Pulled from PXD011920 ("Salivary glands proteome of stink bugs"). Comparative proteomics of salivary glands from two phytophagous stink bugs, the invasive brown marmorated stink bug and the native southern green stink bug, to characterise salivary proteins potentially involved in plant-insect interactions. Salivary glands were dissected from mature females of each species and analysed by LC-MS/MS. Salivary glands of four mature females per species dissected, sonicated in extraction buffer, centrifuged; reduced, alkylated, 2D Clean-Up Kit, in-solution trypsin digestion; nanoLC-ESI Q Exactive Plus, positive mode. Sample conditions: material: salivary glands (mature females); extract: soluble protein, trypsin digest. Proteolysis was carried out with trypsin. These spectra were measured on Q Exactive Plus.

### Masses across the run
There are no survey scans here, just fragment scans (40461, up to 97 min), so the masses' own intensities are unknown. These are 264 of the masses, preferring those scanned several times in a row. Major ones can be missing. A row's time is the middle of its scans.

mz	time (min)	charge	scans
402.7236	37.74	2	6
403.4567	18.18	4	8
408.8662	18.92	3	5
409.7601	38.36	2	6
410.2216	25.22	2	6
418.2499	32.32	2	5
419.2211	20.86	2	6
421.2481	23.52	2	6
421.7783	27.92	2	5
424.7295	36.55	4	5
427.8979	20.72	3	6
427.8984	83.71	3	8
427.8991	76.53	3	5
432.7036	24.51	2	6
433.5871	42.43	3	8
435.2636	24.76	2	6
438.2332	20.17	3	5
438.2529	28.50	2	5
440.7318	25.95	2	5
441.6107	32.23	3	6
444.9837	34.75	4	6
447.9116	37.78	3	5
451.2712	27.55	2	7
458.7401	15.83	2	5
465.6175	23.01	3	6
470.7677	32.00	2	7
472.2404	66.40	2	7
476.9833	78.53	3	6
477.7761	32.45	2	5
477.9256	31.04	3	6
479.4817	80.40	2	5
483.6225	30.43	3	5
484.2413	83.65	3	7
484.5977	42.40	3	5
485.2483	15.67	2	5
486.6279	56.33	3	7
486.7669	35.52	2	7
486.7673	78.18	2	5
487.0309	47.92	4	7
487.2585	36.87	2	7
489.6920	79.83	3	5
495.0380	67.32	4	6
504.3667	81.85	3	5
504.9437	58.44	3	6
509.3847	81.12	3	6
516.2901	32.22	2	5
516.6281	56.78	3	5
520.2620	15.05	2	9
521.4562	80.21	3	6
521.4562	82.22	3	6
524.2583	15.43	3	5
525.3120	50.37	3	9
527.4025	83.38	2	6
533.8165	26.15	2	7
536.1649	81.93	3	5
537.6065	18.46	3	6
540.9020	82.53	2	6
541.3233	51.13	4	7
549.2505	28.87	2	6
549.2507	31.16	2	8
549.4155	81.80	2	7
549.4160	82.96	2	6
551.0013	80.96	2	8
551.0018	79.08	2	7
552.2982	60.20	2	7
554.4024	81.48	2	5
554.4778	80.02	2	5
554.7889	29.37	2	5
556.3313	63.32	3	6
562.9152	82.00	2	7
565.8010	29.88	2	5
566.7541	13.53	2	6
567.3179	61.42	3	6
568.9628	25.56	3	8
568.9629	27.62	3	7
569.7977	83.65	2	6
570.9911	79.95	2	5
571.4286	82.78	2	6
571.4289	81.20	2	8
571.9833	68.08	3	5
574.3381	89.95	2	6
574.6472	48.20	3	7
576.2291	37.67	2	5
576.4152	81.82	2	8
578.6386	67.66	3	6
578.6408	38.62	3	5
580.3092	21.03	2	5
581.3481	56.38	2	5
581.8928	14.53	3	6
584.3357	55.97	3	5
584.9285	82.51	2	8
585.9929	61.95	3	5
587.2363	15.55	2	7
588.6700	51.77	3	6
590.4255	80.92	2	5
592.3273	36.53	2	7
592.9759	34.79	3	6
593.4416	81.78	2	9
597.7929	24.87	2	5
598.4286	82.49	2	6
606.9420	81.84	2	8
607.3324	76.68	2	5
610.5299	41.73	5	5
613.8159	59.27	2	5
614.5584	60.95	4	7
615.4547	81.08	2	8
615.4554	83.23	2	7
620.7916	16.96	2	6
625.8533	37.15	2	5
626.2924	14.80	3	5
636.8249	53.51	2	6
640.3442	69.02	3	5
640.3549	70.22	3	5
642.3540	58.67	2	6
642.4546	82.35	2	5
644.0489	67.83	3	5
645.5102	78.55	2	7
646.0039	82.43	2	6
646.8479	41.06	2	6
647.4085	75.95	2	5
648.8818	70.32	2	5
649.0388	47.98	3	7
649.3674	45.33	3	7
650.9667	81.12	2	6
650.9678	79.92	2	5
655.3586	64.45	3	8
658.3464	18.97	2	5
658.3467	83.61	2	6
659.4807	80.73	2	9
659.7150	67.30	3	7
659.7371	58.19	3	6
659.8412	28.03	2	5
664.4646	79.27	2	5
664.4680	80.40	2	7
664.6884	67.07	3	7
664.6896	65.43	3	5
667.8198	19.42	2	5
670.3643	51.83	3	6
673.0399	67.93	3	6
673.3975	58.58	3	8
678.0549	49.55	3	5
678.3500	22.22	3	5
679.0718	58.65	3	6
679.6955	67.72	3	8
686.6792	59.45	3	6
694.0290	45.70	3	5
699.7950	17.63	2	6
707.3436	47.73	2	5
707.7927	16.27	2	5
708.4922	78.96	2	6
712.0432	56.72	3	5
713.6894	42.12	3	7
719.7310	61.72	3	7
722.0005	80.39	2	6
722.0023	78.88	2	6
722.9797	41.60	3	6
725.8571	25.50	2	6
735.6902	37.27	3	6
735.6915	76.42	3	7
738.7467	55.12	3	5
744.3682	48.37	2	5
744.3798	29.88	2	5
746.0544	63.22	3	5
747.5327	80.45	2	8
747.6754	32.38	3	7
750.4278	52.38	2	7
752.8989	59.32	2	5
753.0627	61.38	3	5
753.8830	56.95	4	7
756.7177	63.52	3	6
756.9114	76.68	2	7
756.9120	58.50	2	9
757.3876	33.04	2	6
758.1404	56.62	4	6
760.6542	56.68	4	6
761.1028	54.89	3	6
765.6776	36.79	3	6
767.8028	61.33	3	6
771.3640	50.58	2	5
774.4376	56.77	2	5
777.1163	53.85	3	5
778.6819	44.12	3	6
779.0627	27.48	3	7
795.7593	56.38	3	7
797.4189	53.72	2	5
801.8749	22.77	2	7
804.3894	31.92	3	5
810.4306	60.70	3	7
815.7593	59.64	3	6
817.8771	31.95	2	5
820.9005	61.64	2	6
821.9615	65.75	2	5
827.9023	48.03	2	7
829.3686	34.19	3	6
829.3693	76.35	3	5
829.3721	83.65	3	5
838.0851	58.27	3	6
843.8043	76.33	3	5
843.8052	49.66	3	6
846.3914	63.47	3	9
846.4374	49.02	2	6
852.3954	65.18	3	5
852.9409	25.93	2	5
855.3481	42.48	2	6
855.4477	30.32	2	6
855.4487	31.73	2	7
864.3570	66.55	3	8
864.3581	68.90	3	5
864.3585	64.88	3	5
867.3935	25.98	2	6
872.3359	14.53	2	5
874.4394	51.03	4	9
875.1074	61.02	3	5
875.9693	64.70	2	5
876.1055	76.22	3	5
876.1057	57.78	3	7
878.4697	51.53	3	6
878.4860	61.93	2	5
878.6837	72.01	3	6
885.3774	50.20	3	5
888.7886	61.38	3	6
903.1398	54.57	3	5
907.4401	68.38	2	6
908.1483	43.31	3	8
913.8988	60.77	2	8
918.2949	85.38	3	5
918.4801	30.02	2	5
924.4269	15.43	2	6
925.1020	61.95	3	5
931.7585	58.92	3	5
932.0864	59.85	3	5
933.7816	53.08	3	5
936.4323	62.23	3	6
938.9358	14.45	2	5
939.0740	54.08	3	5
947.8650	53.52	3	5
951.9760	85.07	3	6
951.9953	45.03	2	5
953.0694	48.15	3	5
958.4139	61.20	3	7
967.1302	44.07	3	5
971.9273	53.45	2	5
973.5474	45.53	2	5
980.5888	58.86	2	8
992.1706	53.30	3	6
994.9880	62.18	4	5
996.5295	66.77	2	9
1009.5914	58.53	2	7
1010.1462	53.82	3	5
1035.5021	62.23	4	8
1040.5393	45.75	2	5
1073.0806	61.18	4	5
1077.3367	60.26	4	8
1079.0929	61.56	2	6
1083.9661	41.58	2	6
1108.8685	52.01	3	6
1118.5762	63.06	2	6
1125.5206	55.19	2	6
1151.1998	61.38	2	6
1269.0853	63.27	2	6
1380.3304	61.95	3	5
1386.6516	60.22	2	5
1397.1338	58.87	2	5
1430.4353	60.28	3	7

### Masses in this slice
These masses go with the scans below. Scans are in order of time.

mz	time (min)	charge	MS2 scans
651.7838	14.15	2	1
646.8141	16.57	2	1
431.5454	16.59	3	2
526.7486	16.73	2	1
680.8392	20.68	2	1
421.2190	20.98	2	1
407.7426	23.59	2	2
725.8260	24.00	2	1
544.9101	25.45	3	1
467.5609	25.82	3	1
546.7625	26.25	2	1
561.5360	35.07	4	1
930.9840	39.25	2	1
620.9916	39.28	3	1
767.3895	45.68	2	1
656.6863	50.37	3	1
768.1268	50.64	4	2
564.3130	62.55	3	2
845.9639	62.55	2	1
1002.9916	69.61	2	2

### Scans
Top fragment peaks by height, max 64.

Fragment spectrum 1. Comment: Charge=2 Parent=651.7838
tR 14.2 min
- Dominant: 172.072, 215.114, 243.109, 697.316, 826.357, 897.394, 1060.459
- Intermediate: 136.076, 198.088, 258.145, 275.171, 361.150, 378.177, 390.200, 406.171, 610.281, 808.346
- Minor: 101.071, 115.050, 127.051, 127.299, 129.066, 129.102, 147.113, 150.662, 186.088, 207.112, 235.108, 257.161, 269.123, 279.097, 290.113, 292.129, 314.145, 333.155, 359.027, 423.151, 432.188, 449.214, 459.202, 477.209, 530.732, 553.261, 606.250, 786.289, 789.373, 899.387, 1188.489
Assignment: GGGAYAESGYDQK
How sure: near certain, 99%
Fragment ions:
  101.071 immonium Q
  115.050 b2
  129.066 internal GA
  129.102 y1-H2O
  136.076 immonium Y
  147.113 y1
  172.072 b3
  186.088 internal GGA
  207.112 internal AY-CO
  215.114 a4
  235.108 internal AY
  243.109 b4
  257.161 y2-H2O
  258.145 y2-NH3
  275.171 y2
  279.097 internal YD
  292.129 internal GAY
  378.177 a5
  390.200 y3
  406.171 b5
  423.151 internal SGYD
  449.214 a6
  459.202 b6-H2O
  477.209 b6
  530.732 y9 2+
  553.261 y4
  606.250 b7
  610.281 y5
  697.316 y6
  808.346 y7-H2O
  826.357 y7
  897.394 y8
  1060.459 y9

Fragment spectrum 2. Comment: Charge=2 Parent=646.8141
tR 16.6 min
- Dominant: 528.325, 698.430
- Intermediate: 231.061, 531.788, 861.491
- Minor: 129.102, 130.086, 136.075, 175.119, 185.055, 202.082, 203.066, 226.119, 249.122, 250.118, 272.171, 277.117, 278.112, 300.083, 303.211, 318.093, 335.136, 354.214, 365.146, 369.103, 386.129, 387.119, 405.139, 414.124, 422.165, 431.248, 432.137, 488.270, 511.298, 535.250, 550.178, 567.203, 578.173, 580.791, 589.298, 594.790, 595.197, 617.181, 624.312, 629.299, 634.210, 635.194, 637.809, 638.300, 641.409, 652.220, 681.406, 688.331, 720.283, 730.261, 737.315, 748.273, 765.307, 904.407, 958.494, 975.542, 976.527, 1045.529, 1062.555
Assignment: DDSNYGIPQKR
How sure: near certain, 99%
Fragment ions:
  136.075 immonium Y
  175.119 y1
  202.082 internal SN
  203.066 a2
  226.119 internal PQ
  231.061 b2
  250.118 internal NY-CO
  278.112 internal NY
  300.083 b3-H2O
  303.211 y2
  318.093 b3
  335.136 internal NYG
  354.214 internal PQK
  365.146 internal SNY
  414.124 b4-H2O
  422.165 internal SNYG
  431.248 y7 2+
  432.137 b4
  488.270 y8 2+
  511.298 y4-NH3
  528.325 y4
  531.788 y9 2+
  567.203 a5
  578.173 b5-NH3
  580.791 y10-NH3 2+
  589.298 y10 2+
  595.197 b5
  634.210 b6-H2O
  635.194 b6-NH3
  637.809 p-H2O 2+
  638.300 p-NH3 2+
  641.409 y5
  652.220 b6
  681.406 y6-NH3
  698.430 y6
  748.273 b7-NH3
  765.307 b7
  861.491 y7
  975.542 y8
  1045.529 y9-NH3
  1062.555 y9

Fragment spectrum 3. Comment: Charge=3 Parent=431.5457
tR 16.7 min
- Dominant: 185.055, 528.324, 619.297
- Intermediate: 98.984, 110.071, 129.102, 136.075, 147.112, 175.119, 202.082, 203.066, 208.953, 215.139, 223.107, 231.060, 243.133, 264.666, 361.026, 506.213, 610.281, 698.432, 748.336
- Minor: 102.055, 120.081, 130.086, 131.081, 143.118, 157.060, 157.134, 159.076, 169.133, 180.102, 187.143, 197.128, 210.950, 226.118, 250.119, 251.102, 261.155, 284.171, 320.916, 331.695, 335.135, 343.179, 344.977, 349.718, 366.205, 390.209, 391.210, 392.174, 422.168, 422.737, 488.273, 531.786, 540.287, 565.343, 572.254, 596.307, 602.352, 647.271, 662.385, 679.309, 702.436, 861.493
The same neutral mass as scan 2, at another charge and at about the same time. Recurring here: scan 2's b2, y1, y4, y6, y7, y8 2+ and y9 2+.
Assignment: DDSNYGIPQKR
How sure: near certain, 99%
Fragment ions:
  136.075 immonium Y
  175.119 y1
  203.066 a2
  231.060 b2
  264.666 y4 2+
  335.135 internal NYG
  349.718 y6 2+
  422.168 internal SNYG
  422.737 y7-NH3 2+
  488.273 y8 2+
  528.324 y4
  531.786 y9 2+
  698.432 y6
  861.493 y7

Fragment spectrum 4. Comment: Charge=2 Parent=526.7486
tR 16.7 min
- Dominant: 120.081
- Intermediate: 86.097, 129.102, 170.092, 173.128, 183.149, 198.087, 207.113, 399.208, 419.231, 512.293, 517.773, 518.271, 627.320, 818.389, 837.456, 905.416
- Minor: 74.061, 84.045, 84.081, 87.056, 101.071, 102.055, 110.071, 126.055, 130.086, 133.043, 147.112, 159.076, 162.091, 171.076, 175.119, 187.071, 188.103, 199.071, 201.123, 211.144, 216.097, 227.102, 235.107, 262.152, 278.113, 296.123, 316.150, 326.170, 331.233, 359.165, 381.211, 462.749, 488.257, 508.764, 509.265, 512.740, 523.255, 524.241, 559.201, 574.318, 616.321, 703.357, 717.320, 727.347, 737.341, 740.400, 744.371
Assignment: FSDENEALK
How sure: near certain, 99%
Fragment ions:
  84.045 immonium E-H2O
  84.081 immonium K-NH3
  86.097 immonium L/I
  87.056 immonium N
  102.055 immonium E
  120.081 immonium F
  129.102 y1-H2O
  130.086 y1-NH3
  147.112 y1
  207.113 a2
  235.107 b2
  331.233 y3
  574.318 y5
  703.357 y6
  818.389 y7
  905.416 y8

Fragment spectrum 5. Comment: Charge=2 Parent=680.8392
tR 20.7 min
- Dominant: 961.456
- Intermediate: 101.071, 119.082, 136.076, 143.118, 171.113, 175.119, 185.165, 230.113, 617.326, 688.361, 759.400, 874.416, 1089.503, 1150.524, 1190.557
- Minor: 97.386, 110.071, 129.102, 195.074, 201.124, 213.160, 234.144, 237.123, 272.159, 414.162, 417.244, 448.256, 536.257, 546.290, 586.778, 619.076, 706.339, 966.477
Assignment: AVTQSDAAAELER
How sure: near certain, 99%
Fragment ions:
  101.071 immonium Q
  143.118 a2
  171.113 b2
  175.119 y1
  201.124 internal VT
  230.113 internal TQ
  272.159 b3
  417.244 y3
  536.257 y10-H2O 2+
  546.290 y4
  586.778 y11-H2O 2+
  617.326 y5
  688.361 y6
  759.400 y7
  874.416 y8
  961.456 y9
  1089.503 y10
  1190.557 y11

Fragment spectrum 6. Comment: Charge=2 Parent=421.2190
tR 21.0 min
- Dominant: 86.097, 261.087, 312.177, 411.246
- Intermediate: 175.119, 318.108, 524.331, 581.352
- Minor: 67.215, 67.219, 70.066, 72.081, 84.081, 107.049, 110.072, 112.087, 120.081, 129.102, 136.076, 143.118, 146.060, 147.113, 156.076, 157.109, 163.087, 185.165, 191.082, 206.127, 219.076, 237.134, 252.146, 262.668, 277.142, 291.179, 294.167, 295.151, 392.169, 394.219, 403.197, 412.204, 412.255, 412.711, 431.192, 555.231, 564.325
Assignment: EMAVVHR
How sure: toss-up, 40%
Fragment ions:
  72.081 immonium V
  110.072 immonium H
  112.087 immonium R-NH3
  157.109 y1-H2O
  175.119 y1
  237.134 internal VH
  261.087 b2
  291.179 y5 2+
  294.167 y2-H2O
  295.151 y2-NH3
  312.177 y2
  394.219 y3-NH3
  411.246 y3
  412.711 p-NH3 2+
  431.192 b4
  564.325 y5-NH3
  581.352 y5

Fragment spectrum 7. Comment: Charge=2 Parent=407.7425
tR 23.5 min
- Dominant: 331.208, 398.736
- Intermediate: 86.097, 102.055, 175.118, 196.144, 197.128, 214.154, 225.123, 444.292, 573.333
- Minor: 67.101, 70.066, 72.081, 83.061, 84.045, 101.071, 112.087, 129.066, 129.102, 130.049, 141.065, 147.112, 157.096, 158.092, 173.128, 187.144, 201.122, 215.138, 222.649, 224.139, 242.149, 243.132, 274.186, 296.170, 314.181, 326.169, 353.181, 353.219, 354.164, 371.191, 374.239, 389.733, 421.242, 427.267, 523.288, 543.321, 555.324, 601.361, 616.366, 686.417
Assignment: QLELGVR
How sure: very likely, 95%
Fragment ions:
  72.081 immonium V
  84.045 immonium E-H2O
  86.097 immonium L/I
  101.071 a1
  102.055 immonium E
  112.087 immonium R-NH3
  129.102 internal GV-CO
  157.096 internal GV
  158.092 y1-NH3
  175.118 y1
  214.154 a2
  215.138 internal LE-CO
  222.649 y4 2+
  224.139 b2-H2O
  225.123 b2-NH3
  242.149 b2
  243.132 internal LE
  274.186 y2
  314.181 y3-NH3
  331.208 y3
  353.181 b3-H2O
  354.164 b3-NH3
  371.191 b3
  398.736 p-H2O 2+
  427.267 y4-NH3
  444.292 y4
  523.288 b5-H2O
  555.324 y5-H2O
  573.333 y5
  686.417 y6

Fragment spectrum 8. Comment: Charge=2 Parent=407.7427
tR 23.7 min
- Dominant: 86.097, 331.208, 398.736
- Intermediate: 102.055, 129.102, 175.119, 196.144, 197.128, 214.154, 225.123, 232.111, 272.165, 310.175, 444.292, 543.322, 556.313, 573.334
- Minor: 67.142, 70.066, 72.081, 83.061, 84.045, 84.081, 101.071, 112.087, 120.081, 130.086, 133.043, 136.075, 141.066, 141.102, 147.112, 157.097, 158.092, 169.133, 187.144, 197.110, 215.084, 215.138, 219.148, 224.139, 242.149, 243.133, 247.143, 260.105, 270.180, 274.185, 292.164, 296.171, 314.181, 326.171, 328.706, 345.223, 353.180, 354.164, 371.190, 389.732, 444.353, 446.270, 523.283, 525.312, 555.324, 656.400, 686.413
Same precursor as scan 7 and at about the same time. The peaks in common include scan 7's b2, b3, y1, y2, y3, y4, y5 and y6.
Assignment: QLELGVR
How sure: very likely, 95%
Fragment ions:
  72.081 immonium V
  84.045 immonium E-H2O
  86.097 immonium L/I
  101.071 a1
  102.055 immonium E
  112.087 immonium R-NH3
  129.102 internal GV-CO
  157.097 internal GV
  158.092 y1-NH3
  175.119 y1
  214.154 a2
  215.138 internal LE-CO
  224.139 b2-H2O
  225.123 b2-NH3
  242.149 b2
  243.133 internal LE
  270.180 internal LGV
  274.185 y2
  314.181 y3-NH3
  331.208 y3
  353.180 b3-H2O
  354.164 b3-NH3
  371.190 b3
  398.736 p-H2O 2+
  444.292 y4
  523.283 b5-H2O
  555.324 y5-H2O
  556.313 y5-NH3
  573.334 y5
  686.413 y6

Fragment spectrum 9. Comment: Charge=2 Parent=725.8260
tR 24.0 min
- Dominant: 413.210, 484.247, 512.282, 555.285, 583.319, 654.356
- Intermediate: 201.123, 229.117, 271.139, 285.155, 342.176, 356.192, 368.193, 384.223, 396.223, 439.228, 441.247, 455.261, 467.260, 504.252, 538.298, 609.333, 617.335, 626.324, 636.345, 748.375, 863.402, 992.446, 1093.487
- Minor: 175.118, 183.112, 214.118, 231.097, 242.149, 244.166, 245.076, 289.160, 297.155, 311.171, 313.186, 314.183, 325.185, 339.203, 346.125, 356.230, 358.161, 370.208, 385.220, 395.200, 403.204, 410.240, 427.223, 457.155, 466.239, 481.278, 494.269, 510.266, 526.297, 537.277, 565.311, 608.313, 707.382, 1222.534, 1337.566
Assignment: LDETEDMLTNNR
How sure: near certain, 99%
Fragment ions:
  175.118 y1
  201.123 a2
  229.117 b2
  289.160 y2
  346.125 internal DET
  358.161 b3
  403.204 y3
  504.252 y4
  617.335 y5
  748.375 y6
  863.402 y7
  992.446 y8
  1093.487 y9
  1222.534 y10
  1337.566 y11

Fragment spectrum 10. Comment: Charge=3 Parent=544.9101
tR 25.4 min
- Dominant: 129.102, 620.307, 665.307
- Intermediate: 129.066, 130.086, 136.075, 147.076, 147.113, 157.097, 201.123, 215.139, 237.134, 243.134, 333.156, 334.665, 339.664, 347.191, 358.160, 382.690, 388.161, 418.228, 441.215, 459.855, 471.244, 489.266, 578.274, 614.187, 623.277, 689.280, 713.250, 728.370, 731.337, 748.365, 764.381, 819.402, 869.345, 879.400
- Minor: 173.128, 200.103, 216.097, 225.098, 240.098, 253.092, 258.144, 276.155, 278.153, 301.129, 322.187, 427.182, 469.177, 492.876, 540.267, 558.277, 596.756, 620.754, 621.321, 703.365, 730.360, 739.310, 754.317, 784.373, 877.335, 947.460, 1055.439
Assignment: GVVHDDMDVSHYMK
How sure: near certain, 99%
Fragment ions:
  129.102 a2
  130.086 y1-NH3
  136.075 immonium Y
  147.113 y1
  157.097 b2
  225.098 internal SH
  237.134 internal VH
  253.092 internal HD
  278.153 y2
  301.129 internal HY
  333.156 y5 2+
  382.690 y6 2+
  388.161 internal SHY
  441.215 y3
  459.855 y11 3+
  492.876 y12 3+
  578.274 y4
  596.756 b11 2+
  620.754 y10 2+
  623.277 b6
  665.307 y5
  689.280 y11 2+
  754.317 b7
  764.381 y6
  869.345 b8
  879.400 y7
  1055.439 b10
Probable co-eluting peptide: IEDLSQQAQMAAAEK, 3+, precursor 544.94. Ions: b2 243.134, y2 276.155, y3 347.191, b3 358.160, y4 418.228, b4 471.244, y5 489.266, b5 558.277, y6 620.307, y7 748.365, y8 819.402, y9 947.460

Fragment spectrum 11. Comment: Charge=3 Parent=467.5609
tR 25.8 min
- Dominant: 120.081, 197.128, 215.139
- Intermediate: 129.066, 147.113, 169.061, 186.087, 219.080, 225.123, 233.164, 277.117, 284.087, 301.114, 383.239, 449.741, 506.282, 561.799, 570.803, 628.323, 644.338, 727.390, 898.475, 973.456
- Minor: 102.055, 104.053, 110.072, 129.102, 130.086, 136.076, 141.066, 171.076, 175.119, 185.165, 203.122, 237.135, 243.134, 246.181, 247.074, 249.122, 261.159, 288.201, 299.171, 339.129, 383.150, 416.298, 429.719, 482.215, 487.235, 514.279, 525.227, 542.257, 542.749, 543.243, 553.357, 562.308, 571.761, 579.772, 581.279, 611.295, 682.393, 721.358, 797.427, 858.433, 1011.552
Assignment: EIGQDMVNMHVK
How sure: near certain, 99%
Fragment ions:
  102.055 a1
  104.053 immonium M
  110.072 immonium H
  129.102 y1-H2O
  130.086 y1-NH3
  147.113 y1
  215.139 a2
  225.123 b2-H2O
  243.134 b2
  246.181 y2
  299.171 internal IGQ
  301.114 internal GQD
  383.150 internal NMH
  383.239 y3
  429.719 y7 2+
  482.215 internal VNMH
  487.235 y8 2+
  514.279 y4
  525.227 b5-H2O
  542.257 y9-H2O 2+
  542.749 y9-NH3 2+
  543.243 b5
  579.772 y10 2+
  611.295 y5-NH3
  628.323 y5
  727.390 y6
  858.433 y7
  973.456 y8
Probable co-eluting peptide: LFEITDEHKLR, 3+, precursor 467.59. Ions: y1 175.119, b2 261.159, y2 288.201, y3 416.298, y4 553.357, y5 682.393, y6 797.427, y7 898.475, y8 1011.552

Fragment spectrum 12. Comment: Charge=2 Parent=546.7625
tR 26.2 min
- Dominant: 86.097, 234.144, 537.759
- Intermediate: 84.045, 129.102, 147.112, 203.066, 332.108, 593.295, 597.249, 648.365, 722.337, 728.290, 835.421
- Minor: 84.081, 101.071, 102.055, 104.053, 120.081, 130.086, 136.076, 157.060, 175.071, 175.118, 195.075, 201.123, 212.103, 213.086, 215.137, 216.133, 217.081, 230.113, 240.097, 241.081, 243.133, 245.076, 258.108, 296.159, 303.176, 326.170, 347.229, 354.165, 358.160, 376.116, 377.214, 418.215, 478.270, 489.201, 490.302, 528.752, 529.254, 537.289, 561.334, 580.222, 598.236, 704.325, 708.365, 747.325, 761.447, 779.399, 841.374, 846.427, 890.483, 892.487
Assignment: QELEDMISK
How sure: very likely, 90%
Fragment ions:
  84.045 immonium E-H2O
  84.081 immonium K-NH3
  86.097 immonium L/I
  101.071 a1
  102.055 immonium E
  104.053 immonium M
  129.102 y1-H2O
  130.086 y1-NH3
  147.112 y1
  201.123 internal IS
  215.137 internal EL-CO
  216.133 y2-H2O
  217.081 internal ED-CO
  230.113 a2
  234.144 y2
  240.097 b2-H2O
  241.081 b2-NH3
  243.133 internal EL
  245.076 internal ED
  258.108 b2
  347.229 y3
  354.165 b3-NH3
  358.160 internal LED
  376.116 internal EDM
  418.215 y7 2+
  478.270 y4
  489.201 internal LEDM
  537.759 p-H2O 2+
  593.295 y5
  597.249 b5-H2O
  598.236 b5-NH3
  704.325 y6-H2O
  722.337 y6
  728.290 b6-H2O
  835.421 y7
  841.374 b7-H2O
Probable co-eluting peptide: SDELSALTTR, 2+, precursor 546.78. Ions: y1 175.118, b2 203.066, b3 332.108, y3 377.214, y5 561.334, y6 648.365, y7 761.447

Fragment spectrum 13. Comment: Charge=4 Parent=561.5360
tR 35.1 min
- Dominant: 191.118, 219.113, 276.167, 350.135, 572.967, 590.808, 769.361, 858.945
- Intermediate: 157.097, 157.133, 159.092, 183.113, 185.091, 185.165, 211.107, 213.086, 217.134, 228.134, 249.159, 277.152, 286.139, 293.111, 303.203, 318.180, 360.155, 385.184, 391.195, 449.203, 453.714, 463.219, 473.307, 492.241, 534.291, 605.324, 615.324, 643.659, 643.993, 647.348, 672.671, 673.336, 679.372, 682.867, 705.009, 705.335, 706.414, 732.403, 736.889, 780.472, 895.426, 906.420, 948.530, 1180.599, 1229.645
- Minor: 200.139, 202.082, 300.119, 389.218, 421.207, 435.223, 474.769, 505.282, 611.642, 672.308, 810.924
Assignment: LNSPDPFDKPLIHPNYYGR
How sure: near certain, 99%
Fragment ions:
  200.139 a2
  211.107 b2-NH3
  228.134 b2
  300.119 internal SPD
  360.155 internal DPF
  385.184 y6 2+
  391.195 internal FDK
  453.714 y7 2+
  572.967 y14 3+
  615.324 y10 2+
  643.659 y16 3+
  643.993 y16 3+ isotope
  672.308 y5
  672.671 y17 3+
  679.372 y11 2+
  736.889 y12 2+
  769.361 y6
  858.945 y14 2+
  906.420 y7
  1229.645 y10
Probable co-eluting peptide: AFVAIGDNNGHIGLGVK, 3+, precursor 561.31. Ions: b2 219.113, y3 303.203, b3 318.180, b4 389.218, y5 473.307, y8 780.472, y12 1180.599

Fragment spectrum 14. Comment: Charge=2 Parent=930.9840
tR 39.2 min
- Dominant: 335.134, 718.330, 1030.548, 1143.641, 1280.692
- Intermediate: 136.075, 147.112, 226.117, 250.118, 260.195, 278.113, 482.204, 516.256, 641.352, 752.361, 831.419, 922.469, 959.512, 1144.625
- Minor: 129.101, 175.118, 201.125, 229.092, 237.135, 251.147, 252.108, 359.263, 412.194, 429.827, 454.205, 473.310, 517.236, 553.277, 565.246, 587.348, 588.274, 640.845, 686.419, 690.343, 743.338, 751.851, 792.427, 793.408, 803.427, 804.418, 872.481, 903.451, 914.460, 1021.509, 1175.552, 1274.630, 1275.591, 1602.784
Assignment: NYGFVHIASADVNNVIK
How sure: near certain, 99%
Fragment ions:
  129.101 y1-H2O
  136.075 immonium Y
  147.112 y1
  229.092 internal NN
  237.135 internal VH
  250.118 a2
  251.147 internal HI
  260.195 y2
  278.113 b2
  335.134 b3
  359.263 y3
  454.205 a4
  473.310 y4
  482.204 b4
  587.348 y5
  588.274 b11 2+
  640.845 y12 2+
  686.419 y6
  718.330 b6
  743.338 b14-NH3 2+
  751.851 b14 2+
  792.427 y15 2+
  831.419 b7
  872.481 y8
  922.469 p-NH3 2+
  959.512 y9
  1030.548 y10
  1143.641 y11
  1175.552 b11
  1274.630 b12
  1280.692 y12

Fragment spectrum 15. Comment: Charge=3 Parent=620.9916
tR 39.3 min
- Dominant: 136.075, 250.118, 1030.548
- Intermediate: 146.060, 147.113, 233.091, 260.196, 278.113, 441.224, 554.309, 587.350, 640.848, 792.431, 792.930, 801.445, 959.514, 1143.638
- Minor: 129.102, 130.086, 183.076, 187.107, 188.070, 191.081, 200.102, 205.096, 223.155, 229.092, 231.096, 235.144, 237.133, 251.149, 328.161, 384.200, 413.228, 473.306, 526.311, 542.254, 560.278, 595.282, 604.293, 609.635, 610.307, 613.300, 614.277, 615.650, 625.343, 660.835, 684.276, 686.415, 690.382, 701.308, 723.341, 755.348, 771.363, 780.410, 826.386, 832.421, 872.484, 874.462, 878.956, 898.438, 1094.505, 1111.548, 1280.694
The same neutral mass as scan 14, in a different charge state and at about the same time. Shared peaks include scan 14's y6, y8, y9, y10, y11, y12, y12 2+ and y15 2+.
Assignment: NYGFVHIASADVNNVIK
How sure: near certain, 99%
Fragment ions:
  129.102 y1-H2O
  130.086 y1-NH3
  136.075 immonium Y
  147.113 y1
  205.096 internal GF
  223.155 internal HI-CO
  229.092 internal NN
  237.133 internal VH
  250.118 a2
  251.149 internal HI
  260.196 y2
  278.113 b2
  328.161 internal VNN
  384.200 internal FVH
  441.224 internal GFVH
  473.306 y4
  587.350 y5
  640.848 y12 2+
  686.415 y6
  690.382 y13 2+
  701.308 b6-NH3
  792.431 y15 2+
  792.930 y15 2+ isotope
  801.445 y7
  872.484 y8
  959.514 y9
  1030.548 y10
  1143.638 y11
  1280.694 y12

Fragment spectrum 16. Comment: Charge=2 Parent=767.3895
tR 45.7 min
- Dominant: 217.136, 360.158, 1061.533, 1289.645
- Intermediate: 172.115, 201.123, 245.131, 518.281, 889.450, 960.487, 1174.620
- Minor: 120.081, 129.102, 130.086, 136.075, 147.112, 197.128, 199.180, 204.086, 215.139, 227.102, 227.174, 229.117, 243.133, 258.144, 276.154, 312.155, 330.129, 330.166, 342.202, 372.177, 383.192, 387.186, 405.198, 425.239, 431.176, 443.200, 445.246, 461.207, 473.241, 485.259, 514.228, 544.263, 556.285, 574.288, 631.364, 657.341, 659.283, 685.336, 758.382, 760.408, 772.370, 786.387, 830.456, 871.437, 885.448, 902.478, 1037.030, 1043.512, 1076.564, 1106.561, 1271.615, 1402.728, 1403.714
Assignment: MLDITAEELLEEK
How sure: near certain, 99%
Fragment ions:
  129.102 y1-H2O
  130.086 y1-NH3
  147.112 y1
  197.128 internal IT-H2O
  199.180 internal LL-CO
  201.123 internal LD-CO
  215.139 internal IT
  217.136 a2
  227.174 internal LL
  229.117 internal LD
  243.133 internal EL
  245.131 b2
  258.144 y2-H2O
  276.154 y2
  312.155 internal DIT-H2O
  330.129 internal AEE
  330.166 internal DIT
  342.202 internal LDI
  360.158 b3
  372.177 internal EEL
  387.186 y3-H2O
  405.198 y3
  431.176 internal TAEE
  445.246 a4
  473.241 b4
  485.259 internal EELL
  518.281 y4
  574.288 b5
  631.364 y5
  758.382 p-H2O 2+
  760.408 y6
  871.437 y7-H2O
  889.450 y7
  960.487 y8
  1061.533 y9
  1174.620 y10
  1289.645 y11
  1402.728 y12

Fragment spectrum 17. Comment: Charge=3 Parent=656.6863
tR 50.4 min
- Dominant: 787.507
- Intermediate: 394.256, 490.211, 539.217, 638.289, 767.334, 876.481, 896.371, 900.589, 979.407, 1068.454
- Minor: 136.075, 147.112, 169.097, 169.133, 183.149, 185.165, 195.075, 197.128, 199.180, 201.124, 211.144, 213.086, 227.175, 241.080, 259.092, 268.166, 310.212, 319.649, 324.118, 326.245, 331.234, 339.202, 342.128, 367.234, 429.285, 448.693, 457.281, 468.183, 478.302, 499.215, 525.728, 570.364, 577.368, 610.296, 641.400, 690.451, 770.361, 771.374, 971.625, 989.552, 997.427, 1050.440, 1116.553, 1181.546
Assignment: HSQDAVEETALPLVFLAK
How sure: near certain, 99%
Fragment ions:
  147.112 y1
  183.149 internal LP-CO
  201.124 y2-NH3
  211.144 internal LP
  241.080 internal EE-H2O
  259.092 internal EE
  310.212 internal PLV
  319.649 b6 2+
  331.234 y3
  394.256 y7 2+
  448.693 b8 2+
  457.281 internal PLVF
  468.183 b4
  478.302 y4
  490.211 b9-H2O 2+
  499.215 b9 2+
  525.728 b10-H2O 2+
  539.217 b5
  570.364 internal PLVFL
  577.368 y5
  610.296 a6
  638.289 b6
  641.400 internal PLVFLA
  690.451 y6
  767.334 b7
  787.507 y7
  896.371 b8
  900.589 y8
  971.625 y9
  979.407 b9-H2O
  997.427 b9
  1050.440 b10-H2O
  1068.454 b10
  1181.546 b11

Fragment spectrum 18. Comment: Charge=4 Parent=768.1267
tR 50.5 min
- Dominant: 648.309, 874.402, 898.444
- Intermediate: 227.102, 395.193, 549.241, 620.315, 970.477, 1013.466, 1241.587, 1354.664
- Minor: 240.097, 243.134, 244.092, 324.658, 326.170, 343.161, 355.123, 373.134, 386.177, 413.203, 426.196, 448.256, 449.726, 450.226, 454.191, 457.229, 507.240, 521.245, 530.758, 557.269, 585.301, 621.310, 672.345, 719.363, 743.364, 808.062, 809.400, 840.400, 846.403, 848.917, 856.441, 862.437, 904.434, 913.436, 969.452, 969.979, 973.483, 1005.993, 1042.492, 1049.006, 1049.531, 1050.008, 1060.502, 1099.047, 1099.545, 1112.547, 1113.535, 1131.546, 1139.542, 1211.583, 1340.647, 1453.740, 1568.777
Assignment: no confident match

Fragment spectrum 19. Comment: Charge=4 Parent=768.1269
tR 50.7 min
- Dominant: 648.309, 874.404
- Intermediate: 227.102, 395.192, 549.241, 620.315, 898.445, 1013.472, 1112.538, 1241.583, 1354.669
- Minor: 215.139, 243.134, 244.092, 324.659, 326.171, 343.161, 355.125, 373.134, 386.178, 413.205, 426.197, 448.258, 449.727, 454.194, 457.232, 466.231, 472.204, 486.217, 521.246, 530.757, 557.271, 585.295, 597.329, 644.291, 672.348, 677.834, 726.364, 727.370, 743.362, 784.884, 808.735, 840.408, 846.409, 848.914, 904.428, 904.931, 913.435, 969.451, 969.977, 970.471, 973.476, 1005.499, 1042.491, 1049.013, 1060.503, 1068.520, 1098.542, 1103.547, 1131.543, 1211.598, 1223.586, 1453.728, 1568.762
Assignment: unknown

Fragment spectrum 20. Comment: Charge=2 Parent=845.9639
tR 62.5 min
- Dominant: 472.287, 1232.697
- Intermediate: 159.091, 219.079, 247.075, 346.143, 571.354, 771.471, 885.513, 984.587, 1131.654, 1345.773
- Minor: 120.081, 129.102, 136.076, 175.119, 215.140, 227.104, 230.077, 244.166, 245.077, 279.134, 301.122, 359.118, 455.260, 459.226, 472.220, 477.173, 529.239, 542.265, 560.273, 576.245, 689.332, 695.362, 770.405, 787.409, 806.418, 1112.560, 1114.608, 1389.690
Assignment: DMVLTFVNSLVPTVR
How sure: near certain, 99%
Fragment ions:
  120.081 immonium F
  175.119 y1
  215.140 internal LT
  219.079 a2
  247.075 b2
  346.143 b3
  455.260 y4-NH3
  459.226 b4
  472.287 y4
  542.265 b5-H2O
  560.273 b5
  571.354 y5
  689.332 b6-H2O
  771.471 y7
  806.418 b7
  885.513 y8
  984.587 y9
  1131.654 y10
  1232.697 y11
  1345.773 y12

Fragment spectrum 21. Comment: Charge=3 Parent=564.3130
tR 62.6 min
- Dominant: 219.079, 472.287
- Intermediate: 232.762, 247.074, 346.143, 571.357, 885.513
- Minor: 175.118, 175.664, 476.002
Same neutral mass as scan 20, at another charge and at about the same time. The peaks in common include that scan's b2, b3, y1, y4, y5 and y8.
Assignment: DMVLTFVNSLVPTVR
How sure: very likely, 90%
Fragment ions:
  175.118 y1
  219.079 a2
  247.074 b2
  346.143 b3
  472.287 y4
  571.357 y5
  885.513 y8

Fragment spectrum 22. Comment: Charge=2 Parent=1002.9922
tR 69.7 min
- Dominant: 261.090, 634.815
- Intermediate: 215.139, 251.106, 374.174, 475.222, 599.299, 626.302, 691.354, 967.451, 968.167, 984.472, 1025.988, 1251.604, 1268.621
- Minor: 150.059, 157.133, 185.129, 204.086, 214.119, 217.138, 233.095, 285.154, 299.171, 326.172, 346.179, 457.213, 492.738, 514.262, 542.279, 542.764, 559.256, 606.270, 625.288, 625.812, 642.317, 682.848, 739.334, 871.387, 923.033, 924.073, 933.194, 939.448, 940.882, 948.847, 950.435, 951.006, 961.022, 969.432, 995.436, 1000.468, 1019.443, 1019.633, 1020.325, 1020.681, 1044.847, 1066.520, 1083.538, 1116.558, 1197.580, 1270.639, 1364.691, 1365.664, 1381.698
Assignment: ALTNNQNDIVNAIMELTM
How sure: near certain, 99%
Fragment ions:
  150.059 y1
  157.133 a2
  185.129 b2
  233.095 y2-H2O
  251.106 y2
  285.154 internal VNA
  299.171 internal NAI
  346.179 y3-H2O
  374.174 internal IME
  475.222 y4-H2O
  514.262 b5
  625.288 b6-NH3
  642.317 b6
  739.334 b7-NH3
  871.387 b8
  967.451 b9-NH3
  984.472 b9
  1066.520 b10-NH3
  1083.538 b10
  1197.580 b11
  1251.604 b12-NH3
  1268.621 b12
  1364.691 b13-NH3
  1381.698 b13

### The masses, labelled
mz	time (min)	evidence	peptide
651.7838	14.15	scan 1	GGGAYAESGYDQK
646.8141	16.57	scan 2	DDSNYGIPQKR
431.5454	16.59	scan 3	DDSNYGIPQKR
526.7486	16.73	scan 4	FSDENEALK
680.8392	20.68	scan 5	AVTQSDAAAELER
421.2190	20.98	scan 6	EMAVVHR (only a guess)
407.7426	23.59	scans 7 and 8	QLELGVR
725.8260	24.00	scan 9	LDETEDMLTNNR
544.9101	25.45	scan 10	GVVHDDMDVSHYMK
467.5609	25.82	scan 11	EIGQDMVNMHVK
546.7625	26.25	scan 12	QELEDMISK
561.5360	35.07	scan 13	LNSPDPFDKPLIHPNYYGR
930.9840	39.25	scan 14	NYGFVHIASADVNNVIK
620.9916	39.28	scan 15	NYGFVHIASADVNNVIK
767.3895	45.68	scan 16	MLDITAEELLEEK
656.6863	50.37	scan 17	HSQDAVEETALPLVFLAK
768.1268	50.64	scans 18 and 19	unknown
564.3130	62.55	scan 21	DMVLTFVNSLVPTVR
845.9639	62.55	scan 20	DMVLTFVNSLVPTVR
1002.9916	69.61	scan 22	ALTNNQNDIVNAIMELTM